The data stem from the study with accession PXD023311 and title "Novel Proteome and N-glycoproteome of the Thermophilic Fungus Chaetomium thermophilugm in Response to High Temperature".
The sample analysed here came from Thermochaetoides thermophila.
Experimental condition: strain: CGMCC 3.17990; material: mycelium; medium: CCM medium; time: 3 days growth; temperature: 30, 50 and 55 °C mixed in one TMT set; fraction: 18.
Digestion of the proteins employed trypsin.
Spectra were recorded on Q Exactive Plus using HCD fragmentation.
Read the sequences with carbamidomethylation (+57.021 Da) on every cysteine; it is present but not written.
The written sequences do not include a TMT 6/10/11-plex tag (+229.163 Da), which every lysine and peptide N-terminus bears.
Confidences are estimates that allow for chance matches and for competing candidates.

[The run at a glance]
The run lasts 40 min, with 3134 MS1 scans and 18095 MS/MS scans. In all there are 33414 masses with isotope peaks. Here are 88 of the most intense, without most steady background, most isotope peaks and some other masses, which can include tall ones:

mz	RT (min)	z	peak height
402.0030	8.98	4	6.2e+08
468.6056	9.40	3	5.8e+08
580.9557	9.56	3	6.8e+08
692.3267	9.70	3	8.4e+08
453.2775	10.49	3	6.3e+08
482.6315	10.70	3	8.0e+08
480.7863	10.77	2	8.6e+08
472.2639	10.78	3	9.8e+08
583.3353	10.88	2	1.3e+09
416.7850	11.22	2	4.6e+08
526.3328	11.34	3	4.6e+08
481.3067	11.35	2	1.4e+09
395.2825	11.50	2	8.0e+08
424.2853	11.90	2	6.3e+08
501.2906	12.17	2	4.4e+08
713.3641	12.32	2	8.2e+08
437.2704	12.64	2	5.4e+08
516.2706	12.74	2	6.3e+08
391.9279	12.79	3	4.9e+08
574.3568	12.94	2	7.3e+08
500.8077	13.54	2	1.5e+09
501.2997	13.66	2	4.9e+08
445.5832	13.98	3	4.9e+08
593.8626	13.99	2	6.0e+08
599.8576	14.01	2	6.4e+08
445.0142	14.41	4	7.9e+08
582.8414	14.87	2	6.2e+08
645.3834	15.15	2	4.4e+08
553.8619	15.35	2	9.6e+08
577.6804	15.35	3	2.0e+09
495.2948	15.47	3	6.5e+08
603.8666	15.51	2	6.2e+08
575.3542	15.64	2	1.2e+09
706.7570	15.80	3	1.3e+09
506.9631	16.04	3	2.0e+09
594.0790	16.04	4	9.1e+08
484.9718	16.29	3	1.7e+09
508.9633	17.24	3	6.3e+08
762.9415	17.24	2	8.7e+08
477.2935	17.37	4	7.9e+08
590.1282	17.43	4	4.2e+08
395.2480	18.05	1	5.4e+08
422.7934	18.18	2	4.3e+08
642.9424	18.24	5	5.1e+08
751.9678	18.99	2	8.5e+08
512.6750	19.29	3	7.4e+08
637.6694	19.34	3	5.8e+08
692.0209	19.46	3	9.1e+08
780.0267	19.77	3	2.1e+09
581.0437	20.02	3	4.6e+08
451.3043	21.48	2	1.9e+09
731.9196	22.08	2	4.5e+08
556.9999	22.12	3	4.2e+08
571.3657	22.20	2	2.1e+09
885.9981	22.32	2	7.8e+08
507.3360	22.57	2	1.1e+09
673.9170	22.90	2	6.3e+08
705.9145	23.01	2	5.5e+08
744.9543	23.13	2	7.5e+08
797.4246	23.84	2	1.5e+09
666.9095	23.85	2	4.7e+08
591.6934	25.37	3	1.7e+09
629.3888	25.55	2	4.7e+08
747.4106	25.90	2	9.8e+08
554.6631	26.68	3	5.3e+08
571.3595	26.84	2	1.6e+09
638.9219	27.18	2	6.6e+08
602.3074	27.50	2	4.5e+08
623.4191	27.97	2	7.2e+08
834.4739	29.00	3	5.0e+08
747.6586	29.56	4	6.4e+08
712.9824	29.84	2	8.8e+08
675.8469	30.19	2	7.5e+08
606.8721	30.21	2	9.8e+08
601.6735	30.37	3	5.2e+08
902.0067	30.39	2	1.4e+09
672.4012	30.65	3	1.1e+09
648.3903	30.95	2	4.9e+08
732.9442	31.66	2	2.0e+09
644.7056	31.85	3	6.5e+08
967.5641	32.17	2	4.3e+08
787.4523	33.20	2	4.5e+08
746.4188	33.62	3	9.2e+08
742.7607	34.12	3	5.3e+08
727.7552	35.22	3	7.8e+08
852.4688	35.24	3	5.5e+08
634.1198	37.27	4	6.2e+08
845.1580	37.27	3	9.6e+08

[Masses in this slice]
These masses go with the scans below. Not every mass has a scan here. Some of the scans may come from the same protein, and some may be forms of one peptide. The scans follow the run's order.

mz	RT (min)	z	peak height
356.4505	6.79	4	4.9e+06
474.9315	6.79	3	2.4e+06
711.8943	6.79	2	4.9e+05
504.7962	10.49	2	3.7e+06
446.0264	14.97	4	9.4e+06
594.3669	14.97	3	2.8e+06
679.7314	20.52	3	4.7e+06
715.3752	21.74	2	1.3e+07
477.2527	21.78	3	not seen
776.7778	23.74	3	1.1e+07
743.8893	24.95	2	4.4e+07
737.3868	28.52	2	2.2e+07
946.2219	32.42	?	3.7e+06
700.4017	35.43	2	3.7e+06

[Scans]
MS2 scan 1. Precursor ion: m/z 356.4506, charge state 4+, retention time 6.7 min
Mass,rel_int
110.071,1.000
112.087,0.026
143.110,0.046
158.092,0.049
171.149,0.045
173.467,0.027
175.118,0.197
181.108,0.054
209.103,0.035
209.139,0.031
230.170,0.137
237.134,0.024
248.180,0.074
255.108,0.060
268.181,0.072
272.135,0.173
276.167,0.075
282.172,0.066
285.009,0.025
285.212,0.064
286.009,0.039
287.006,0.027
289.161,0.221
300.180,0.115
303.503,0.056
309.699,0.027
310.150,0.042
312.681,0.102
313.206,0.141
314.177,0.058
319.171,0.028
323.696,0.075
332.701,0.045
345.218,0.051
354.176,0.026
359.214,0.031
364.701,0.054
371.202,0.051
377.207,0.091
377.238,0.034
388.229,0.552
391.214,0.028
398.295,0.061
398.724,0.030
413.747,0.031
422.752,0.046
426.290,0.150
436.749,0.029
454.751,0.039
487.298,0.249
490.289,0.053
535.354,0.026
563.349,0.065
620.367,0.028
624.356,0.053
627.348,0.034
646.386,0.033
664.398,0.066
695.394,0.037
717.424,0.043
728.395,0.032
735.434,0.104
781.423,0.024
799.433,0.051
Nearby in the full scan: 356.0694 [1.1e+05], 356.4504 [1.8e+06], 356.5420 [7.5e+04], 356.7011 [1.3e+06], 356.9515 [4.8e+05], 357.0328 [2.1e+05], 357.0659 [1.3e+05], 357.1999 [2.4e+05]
Fragment ions: {"175.12": "y1", "289.16": "y2", "388.23": "y3", "487.30": "y4", "624.36": "y5", "312.68": "y5^2", "695.39": "y6", "398.72": "y7^2", "377.21": "b1", "490.29": "b2", "627.35": "b3", "314.18": "b3^2", "728.40": "b4", "364.70": "b4^2", "799.43": "b5", "158.09": "y1-17", "272.14": "y2-17", "371.20": "y3-17", "426.29": "b2-64", "563.35": "b3-64", "664.40": "b4-64", "735.43": "b5-64", "781.42": "b5-18", "391.21": "b5-18^2", "181.11": "AH-28 internal", "209.10": "AH internal", "209.14": "HV-28 internal", "237.13": "HV internal", "310.15": "HTA internal", "110.07": "imm. H", "112.09": "imm. R-17", "230.17": "whole tag"}
Best match: M[+15.9949]LHTAHVVNR (very high)

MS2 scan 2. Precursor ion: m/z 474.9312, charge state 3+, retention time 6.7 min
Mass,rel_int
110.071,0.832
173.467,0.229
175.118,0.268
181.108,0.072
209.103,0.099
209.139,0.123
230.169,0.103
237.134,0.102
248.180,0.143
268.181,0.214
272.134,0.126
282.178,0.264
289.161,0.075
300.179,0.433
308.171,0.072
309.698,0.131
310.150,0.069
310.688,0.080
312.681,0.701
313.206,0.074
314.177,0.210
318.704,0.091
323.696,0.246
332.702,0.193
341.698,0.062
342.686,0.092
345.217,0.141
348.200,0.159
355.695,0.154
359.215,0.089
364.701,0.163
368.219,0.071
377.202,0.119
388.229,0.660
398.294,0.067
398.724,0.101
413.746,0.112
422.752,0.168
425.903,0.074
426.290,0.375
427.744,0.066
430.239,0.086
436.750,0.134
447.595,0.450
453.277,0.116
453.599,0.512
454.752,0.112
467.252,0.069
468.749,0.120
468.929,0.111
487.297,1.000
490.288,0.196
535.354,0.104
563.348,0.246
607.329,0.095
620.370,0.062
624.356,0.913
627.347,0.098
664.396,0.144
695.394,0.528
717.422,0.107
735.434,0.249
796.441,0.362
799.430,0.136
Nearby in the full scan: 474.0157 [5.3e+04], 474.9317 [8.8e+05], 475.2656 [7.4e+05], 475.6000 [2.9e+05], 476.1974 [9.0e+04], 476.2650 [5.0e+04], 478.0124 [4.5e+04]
The same neutral mass as scan 1, in a different charge state and at about the same time. Shared peaks include that scan's y1, y2, y3, y4, y5, y5^2, y6 and y7^2.
Fragment ions: {"175.12": "y1", "289.16": "y2", "388.23": "y3", "487.30": "y4", "624.36": "y5", "312.68": "y5^2", "695.39": "y6", "348.20": "y6^2", "796.44": "y7", "398.72": "y7^2", "467.25": "y8^2", "377.20": "b1", "490.29": "b2", "627.35": "b3", "314.18": "b3^2", "364.70": "b4^2", "799.43": "b5", "468.75": "b6^2", "272.13": "y2-17", "607.33": "y5-17", "426.29": "b2-64", "563.35": "b3-64", "664.40": "b4-64", "355.70": "b4-18^2", "735.43": "b5-64", "453.60": "prec-64^3", "468.93": "prec-18^3", "181.11": "AH-28 internal", "209.10": "AH internal", "209.14": "HV-28 internal", "237.13": "HV internal", "308.17": "AHV internal", "310.15": "HTA internal", "110.07": "imm. H", "230.17": "whole tag"}
Best match: M[+15.9949]LHTAHVVNR (very high)

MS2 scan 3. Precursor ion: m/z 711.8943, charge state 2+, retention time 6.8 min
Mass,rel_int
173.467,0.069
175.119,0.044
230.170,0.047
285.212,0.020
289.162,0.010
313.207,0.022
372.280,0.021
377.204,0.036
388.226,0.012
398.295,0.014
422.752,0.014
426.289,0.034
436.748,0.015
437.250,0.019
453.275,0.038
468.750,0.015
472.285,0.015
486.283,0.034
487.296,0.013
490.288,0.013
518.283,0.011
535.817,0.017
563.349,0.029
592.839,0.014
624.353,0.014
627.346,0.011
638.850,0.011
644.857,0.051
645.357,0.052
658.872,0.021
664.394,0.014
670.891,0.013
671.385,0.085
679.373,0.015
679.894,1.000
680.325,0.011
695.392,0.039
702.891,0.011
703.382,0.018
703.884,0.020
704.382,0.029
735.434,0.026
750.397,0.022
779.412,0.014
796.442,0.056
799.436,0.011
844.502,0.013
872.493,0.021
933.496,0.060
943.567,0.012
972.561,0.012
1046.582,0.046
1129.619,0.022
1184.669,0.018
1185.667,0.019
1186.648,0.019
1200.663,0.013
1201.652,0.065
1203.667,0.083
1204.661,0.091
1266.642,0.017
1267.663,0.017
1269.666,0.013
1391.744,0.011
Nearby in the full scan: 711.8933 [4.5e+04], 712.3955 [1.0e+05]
Same neutral mass as scan 1, at another charge and at about the same time. Recurring here: that scan's b3, b5, y1, y2, y3, y4, y5 and y6.
Fragment ions: {"175.12": "y1", "289.16": "y2", "388.23": "y3", "487.30": "y4", "624.35": "y5", "695.39": "y6", "796.44": "y7", "933.50": "y8", "1046.58": "y9", "377.20": "b1", "490.29": "b2", "627.35": "b3", "799.44": "b5", "468.75": "b6^2", "518.28": "b7^2", "779.41": "y7-17", "426.29": "b2-64", "563.35": "b3-64", "664.39": "b4-64", "735.43": "b5-64", "872.49": "b6-64", "1184.67": "b9-64", "679.89": "prec-64^2", "702.89": "prec-18^2", "703.38": "prec-17^2", "230.17": "whole tag", "703.88": "prec-17^2 iso1", "704.38": "prec-17^2 iso2", "1185.67": "b9-64 iso1"}
Best match: M[+15.9949]LHTAHVVNR (very high)

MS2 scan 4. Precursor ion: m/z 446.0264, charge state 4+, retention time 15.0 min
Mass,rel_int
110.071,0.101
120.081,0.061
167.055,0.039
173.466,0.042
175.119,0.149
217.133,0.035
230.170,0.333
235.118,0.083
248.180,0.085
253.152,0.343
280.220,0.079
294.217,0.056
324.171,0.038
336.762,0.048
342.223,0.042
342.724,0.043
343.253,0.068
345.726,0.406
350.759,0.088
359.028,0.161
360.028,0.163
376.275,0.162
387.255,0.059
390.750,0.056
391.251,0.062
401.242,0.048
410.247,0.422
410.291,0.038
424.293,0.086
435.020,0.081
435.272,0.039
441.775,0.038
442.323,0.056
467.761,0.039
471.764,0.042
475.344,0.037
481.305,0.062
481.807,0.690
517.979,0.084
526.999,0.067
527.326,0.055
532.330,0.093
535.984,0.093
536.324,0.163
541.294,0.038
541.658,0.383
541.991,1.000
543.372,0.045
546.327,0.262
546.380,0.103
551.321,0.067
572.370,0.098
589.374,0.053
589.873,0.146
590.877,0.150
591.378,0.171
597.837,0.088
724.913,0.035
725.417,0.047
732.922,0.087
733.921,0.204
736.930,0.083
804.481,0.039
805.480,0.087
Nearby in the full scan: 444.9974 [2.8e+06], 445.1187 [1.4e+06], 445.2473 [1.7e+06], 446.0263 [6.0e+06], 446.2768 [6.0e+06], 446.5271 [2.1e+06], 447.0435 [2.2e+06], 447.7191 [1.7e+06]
Fragment ions: {"175.12": "y1", "345.73": "y4^2", "410.25": "y5^2", "467.76": "y6^2", "541.29": "y7^2", "597.84": "y8^2", "294.22": "b1^2", "350.76": "b2^2", "424.29": "b3^2", "481.81": "b4^2", "546.33": "b5^2", "536.32": "b8^3", "572.37": "y3-17", "401.24": "y5-18^2", "441.78": "prec-17^4", "120.08": "imm. F", "230.17": "whole tag"}
Best match: KLFDETGKR (very high)

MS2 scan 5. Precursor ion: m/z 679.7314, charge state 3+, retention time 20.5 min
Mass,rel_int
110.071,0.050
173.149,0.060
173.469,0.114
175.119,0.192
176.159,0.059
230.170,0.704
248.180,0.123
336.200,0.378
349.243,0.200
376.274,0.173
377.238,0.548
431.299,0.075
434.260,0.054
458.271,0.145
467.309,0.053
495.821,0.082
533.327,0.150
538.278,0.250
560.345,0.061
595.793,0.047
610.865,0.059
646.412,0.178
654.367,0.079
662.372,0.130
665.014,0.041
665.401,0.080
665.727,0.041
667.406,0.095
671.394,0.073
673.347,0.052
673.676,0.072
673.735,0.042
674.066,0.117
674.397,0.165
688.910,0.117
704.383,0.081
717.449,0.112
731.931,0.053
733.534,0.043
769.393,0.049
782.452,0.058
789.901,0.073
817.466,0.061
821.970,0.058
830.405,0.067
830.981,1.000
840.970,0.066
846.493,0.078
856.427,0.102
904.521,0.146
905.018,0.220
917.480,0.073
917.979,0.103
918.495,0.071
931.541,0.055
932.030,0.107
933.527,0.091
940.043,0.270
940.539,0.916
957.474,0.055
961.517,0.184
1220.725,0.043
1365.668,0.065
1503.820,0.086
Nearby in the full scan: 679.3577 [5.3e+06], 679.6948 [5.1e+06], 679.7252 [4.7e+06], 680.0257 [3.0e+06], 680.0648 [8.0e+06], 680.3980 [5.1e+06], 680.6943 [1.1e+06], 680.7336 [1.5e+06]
Fragment ions: {"376.27": "y1", "733.53": "y2", "431.30": "y3^2", "495.82": "y4^2", "560.35": "y5^2", "1220.73": "y6", "610.87": "y6^2", "667.41": "y7^2", "731.93": "y8^2", "782.45": "y9^2", "830.98": "y10^2", "377.24": "b1", "704.38": "b4", "817.47": "b5", "821.97": "y10-18^2", "349.24": "a1", "673.74": "prec-18^3", "674.07": "prec-17^3", "230.17": "whole tag", "674.40": "prec-17^3 iso1"}
Best match: FPTELTEEQKK (very high)
Apparently also in the isolation window: FGVLAEDTTSDGRPSVR, charge 3, m/z 679.36; its peaks: y1 175.12, b2 434.26, y4 458.27, b3 533.33, b4 646.41, y6 671.39, b5 717.45, b6 846.49, b7 961.52, b11 1365.67

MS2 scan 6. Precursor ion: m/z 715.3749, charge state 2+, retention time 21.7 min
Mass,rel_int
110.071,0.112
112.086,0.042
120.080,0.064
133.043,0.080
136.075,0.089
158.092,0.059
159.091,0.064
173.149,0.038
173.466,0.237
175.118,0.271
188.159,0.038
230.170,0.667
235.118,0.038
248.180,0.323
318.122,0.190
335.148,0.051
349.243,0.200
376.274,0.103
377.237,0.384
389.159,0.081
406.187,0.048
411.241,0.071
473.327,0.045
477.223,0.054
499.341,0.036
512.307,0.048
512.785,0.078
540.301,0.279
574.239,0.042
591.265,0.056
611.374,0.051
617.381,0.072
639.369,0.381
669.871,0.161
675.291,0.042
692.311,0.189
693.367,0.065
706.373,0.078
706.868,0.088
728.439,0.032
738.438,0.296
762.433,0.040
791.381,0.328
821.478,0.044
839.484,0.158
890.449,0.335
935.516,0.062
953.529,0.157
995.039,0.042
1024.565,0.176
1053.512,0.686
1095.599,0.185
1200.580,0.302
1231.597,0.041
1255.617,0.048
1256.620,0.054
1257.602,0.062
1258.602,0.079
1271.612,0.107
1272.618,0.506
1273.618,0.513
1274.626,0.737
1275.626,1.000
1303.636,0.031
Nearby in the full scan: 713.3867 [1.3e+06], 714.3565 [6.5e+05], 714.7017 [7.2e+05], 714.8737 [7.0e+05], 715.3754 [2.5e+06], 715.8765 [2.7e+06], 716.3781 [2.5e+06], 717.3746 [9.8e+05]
Fragment ions: {"175.12": "y1", "335.15": "y2", "406.19": "y3", "477.22": "y4", "591.27": "y5", "692.31": "y6", "791.38": "y7", "890.45": "y8", "1053.51": "y9", "377.24": "b1", "540.30": "b2", "639.37": "b3", "738.44": "b4", "839.48": "b5", "953.53": "b6", "1024.57": "b7", "1095.60": "b8", "158.09": "y1-17", "318.12": "y2-17", "389.16": "y3-17", "574.24": "y5-17", "675.29": "y6-17", "821.48": "b5-18", "935.52": "b6-18", "349.24": "a1", "512.31": "a2", "611.37": "a3", "706.37": "prec-18^2", "706.87": "prec-17^2", "112.09": "imm. R-17", "120.08": "imm. F", "133.04": "imm. C(cam)", "136.08": "imm. Y", "230.17": "whole tag"}
Best match: FYVVTNAACR (very high)

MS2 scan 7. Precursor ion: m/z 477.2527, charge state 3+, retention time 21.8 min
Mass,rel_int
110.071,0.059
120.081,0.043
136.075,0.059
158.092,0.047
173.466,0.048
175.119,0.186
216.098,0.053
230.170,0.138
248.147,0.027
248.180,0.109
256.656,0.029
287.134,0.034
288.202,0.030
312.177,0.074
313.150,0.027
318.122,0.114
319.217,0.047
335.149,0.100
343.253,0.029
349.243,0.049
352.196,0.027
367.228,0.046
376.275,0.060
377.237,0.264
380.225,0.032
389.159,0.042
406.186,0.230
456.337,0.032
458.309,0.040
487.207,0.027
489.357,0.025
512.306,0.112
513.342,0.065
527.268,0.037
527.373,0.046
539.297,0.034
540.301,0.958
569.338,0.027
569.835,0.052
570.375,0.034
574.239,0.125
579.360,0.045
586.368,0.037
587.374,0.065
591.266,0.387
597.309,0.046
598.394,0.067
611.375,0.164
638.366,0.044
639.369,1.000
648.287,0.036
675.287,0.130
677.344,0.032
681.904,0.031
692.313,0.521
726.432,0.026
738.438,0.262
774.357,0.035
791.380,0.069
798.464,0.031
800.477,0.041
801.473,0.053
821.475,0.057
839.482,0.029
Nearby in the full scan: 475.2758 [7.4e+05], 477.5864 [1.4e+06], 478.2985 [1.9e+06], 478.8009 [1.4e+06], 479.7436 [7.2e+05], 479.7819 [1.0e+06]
The same neutral mass as scan 6, in a different charge state and at about the same time. Shared peaks include that scan's b4, b5, y1, y2, y3, y5, y6 and y7.
Fragment ions: {"175.12": "y1", "335.15": "y2", "406.19": "y3", "591.27": "y5", "692.31": "y6", "791.38": "y7", "377.24": "b1", "540.30": "b2", "639.37": "b3", "738.44": "b4", "839.48": "b5", "158.09": "y1-17", "318.12": "y2-17", "389.16": "y3-17", "574.24": "y5-17", "675.29": "y6-17", "774.36": "y7-17", "821.48": "b5-18", "349.24": "a1", "512.31": "a2", "611.38": "a3", "216.10": "TN internal", "287.13": "TNA internal", "120.08": "imm. F", "136.08": "imm. Y", "230.17": "whole tag"}
Best match: FYVVTNAACR (very high)

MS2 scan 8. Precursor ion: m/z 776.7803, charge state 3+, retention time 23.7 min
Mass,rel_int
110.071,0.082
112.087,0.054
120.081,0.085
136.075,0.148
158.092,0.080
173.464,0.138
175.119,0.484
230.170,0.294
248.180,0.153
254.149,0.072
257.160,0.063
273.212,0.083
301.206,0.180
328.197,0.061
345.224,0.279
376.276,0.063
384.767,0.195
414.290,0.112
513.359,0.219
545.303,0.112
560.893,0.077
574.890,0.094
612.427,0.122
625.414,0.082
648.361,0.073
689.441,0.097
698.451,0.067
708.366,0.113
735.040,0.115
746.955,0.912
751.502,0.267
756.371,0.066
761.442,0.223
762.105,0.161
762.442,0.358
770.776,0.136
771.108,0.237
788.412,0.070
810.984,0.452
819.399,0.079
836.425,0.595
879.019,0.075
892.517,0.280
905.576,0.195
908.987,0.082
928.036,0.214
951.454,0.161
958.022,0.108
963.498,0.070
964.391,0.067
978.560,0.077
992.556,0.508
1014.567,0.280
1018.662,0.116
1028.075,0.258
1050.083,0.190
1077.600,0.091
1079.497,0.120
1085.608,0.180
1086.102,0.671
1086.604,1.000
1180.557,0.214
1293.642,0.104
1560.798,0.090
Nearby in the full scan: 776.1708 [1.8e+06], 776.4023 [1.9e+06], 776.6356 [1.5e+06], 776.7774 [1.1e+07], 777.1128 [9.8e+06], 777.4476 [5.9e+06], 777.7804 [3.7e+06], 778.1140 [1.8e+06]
Fragment ions: {"175.12": "y1", "345.22": "y3", "545.30": "y5", "708.37": "y6", "836.43": "y7", "951.45": "y8", "1180.56": "y10", "1293.64": "y11", "1560.80": "y14", "958.02": "y17^2", "1014.57": "y18^2", "301.21": "b1", "414.29": "b2", "513.36": "b3", "612.43": "b4", "384.77": "b5^2", "574.89": "b9^2", "625.41": "b10^2", "689.44": "b11^2", "746.96": "b12^2", "810.98": "b13^2", "892.52": "b14^2", "928.04": "b15^2", "992.56": "b16^2", "1028.08": "b17^2", "1077.60": "b18^2", "158.09": "y1-17", "257.16": "y2-17", "328.20": "y3-17", "819.40": "y7-17", "751.50": "b5-17", "905.58": "b7-17", "1018.66": "b8-17", "273.21": "a1", "770.78": "prec-18^3", "771.11": "prec-17^3", "112.09": "imm. R-17", "136.08": "imm. Y", "230.17": "whole tag"}
Best match: ALVVRPGLLTQDQYAEAVR (very high)

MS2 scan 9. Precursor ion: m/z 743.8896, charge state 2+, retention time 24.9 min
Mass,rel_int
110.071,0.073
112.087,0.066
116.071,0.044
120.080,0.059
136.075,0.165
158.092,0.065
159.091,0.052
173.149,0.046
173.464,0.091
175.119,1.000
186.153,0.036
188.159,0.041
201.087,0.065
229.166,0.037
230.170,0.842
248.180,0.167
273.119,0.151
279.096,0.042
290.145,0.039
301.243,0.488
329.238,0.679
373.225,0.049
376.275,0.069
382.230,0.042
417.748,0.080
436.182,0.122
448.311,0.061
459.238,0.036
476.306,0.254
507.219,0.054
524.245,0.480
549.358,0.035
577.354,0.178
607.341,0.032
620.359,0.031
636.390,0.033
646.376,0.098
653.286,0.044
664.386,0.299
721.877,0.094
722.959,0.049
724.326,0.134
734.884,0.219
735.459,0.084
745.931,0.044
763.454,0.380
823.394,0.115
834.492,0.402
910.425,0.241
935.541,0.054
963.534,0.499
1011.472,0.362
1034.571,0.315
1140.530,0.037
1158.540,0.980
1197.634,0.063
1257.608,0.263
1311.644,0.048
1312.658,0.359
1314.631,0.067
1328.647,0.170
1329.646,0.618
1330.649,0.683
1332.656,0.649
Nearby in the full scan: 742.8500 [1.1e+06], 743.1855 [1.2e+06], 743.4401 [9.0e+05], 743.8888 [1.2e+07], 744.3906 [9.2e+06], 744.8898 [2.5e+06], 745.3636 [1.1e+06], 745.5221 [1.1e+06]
Fragment ions: {"175.12": "y1", "290.15": "y2", "524.25": "y4", "653.29": "y5", "724.33": "y6", "823.39": "y7", "910.43": "y8", "1011.47": "y9", "1158.54": "y10", "329.24": "b1", "476.31": "b2", "577.35": "b3", "664.39": "b4", "763.45": "b5", "834.49": "b6", "963.53": "b7", "1034.57": "b8", "1197.63": "b9", "1312.66": "b10", "158.09": "y1-17", "273.12": "y2-17", "436.18": "y3-17", "507.22": "y4-17", "1140.53": "y10-18", "646.38": "b4-18", "301.24": "a1", "448.31": "a2", "549.36": "a3", "636.39": "a4", "735.46": "a5", "935.54": "a7", "734.88": "prec-18^2", "201.09": "AE internal", "279.10": "YD internal", "112.09": "imm. R-17", "120.08": "imm. F", "136.08": "imm. Y", "230.17": "whole tag"}
Best match: VFTSVAEAYDR (very high)

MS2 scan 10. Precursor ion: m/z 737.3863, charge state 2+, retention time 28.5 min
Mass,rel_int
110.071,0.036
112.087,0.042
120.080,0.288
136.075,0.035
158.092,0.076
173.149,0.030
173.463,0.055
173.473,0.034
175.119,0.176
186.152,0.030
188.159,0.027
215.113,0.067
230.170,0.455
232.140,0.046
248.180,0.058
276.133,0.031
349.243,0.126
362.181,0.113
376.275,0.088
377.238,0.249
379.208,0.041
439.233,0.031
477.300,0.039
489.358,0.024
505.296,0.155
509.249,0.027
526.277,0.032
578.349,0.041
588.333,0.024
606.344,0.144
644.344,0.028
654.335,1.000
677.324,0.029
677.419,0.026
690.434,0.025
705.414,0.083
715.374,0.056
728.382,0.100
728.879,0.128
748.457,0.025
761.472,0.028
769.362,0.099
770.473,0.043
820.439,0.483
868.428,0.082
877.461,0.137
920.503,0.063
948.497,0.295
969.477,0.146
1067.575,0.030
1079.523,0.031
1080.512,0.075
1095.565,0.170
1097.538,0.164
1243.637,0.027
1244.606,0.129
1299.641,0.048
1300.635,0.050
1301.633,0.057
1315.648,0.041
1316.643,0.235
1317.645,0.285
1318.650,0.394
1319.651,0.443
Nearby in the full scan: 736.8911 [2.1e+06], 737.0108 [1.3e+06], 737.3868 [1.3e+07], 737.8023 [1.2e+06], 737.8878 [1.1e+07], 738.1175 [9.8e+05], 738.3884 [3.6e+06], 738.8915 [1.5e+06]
Fragment ions: {"175.12": "y1", "232.14": "y2", "379.21": "y3", "526.28": "y4", "654.34": "y6", "769.36": "y7", "868.43": "y8", "969.48": "y9", "1097.54": "y10", "377.24": "b1", "505.30": "b2", "606.34": "b3", "705.41": "b4", "820.44": "b5", "877.46": "b6", "948.50": "b7", "1095.57": "b8", "158.09": "y1-17", "215.11": "y2-17", "362.18": "y3-17", "509.25": "y4-17", "1079.52": "y10-18", "1080.51": "y10-17", "588.33": "b3-18", "349.24": "a1", "477.30": "a2", "578.35": "a3", "677.42": "a4", "920.50": "a7", "1067.58": "a8", "728.38": "prec-18^2", "728.88": "prec-17^2", "276.13": "GAF internal", "112.09": "imm. R-17", "120.08": "imm. F", "230.17": "whole tag"}
Best match: FQTVDGAFFGR (very high)

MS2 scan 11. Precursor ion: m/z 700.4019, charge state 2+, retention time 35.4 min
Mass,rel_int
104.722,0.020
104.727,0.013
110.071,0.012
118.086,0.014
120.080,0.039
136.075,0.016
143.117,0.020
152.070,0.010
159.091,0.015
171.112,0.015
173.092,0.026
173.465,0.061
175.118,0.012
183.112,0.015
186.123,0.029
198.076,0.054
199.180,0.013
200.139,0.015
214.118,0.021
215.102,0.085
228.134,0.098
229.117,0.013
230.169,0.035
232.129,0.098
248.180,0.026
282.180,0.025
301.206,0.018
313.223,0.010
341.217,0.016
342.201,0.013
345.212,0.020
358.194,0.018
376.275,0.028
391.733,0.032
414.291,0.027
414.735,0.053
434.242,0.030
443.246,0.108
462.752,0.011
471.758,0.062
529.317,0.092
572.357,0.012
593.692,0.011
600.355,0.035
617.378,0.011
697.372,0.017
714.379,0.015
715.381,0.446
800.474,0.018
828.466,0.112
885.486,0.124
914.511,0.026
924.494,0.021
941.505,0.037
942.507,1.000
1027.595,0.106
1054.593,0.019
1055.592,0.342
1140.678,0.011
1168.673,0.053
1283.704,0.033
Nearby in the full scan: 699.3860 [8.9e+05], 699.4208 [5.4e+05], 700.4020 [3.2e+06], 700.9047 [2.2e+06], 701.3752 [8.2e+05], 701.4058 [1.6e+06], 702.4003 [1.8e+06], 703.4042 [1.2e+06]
Fragment ions: {"118.09": "y1", "232.13": "y2", "345.21": "y3", "301.21": "b1", "414.29": "b2", "529.32": "b3", "600.36": "b4", "715.38": "b5", "828.47": "b6", "885.49": "b7", "942.51": "b8", "1055.59": "b9", "1168.67": "b10", "214.12": "y2-18", "215.10": "y2-17", "697.37": "b5-18", "924.49": "b8-18", "572.36": "a4", "800.47": "a6", "914.51": "a8", "1027.60": "a9", "1140.68": "a10", "143.12": "LG-28 internal", "171.11": "LG internal", "200.14": "LN-28 internal", "228.13": "LN internal", "229.12": "LD internal", "341.22": "LLN internal", "230.17": "whole tag"}
Best match: ALDADLGGLLNV (very high)

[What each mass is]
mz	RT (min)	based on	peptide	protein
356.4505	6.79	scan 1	M[+15.9949]LHTAHVVNR	COQ5
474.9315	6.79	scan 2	M[+15.9949]LHTAHVVNR	COQ5
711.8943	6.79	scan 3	M[+15.9949]LHTAHVVNR	COQ5
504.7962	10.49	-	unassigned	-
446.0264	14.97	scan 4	KLFDETGKR	J domain-containing protein (G0SGB3)
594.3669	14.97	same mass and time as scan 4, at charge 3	KLFDETGKR	J domain-containing protein (G0SGB3)
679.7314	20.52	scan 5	FPTELTEEQKK	J domain-containing protein (G0SGB3)
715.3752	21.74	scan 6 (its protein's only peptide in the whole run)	FYVVTNAACR	Aminomethyltransferase (G0S0G0) (rests on one peptide)
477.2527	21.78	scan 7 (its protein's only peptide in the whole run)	FYVVTNAACR	Aminomethyltransferase (G0S0G0) (rests on one peptide)
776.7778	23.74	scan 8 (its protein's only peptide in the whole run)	ALVVRPGLLTQDQYAEAVR	J domain-containing protein (G0SHI7) (rests on one peptide)
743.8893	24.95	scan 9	VFTSVAEAYDR	COQ5
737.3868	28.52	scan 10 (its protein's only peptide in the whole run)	FQTVDGAFFGR	Casein kinase II subunit beta (G0S938) (rests on one peptide)
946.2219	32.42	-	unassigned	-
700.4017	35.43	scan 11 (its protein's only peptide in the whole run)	ALDADLGGLLNV	SPC34 (rests on one peptide)

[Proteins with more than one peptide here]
- Scans 1, 2, 3 and 9: 2 peptides of 2-methoxy-6-polyprenyl-1,4-benzoquinol methylase, mitochondrial (COQ5, G0S8V1, Chaetomium thermophilum). These scans cover residues 94-104 and 158-167 of its 369 residues.
- Scans 4 and 5: 2 peptides of J domain-containing protein (CTHT_0065710, G0SGB3, Chaetomium thermophilum). These scans cover residues 223-231 and 358-368 of its 374 residues.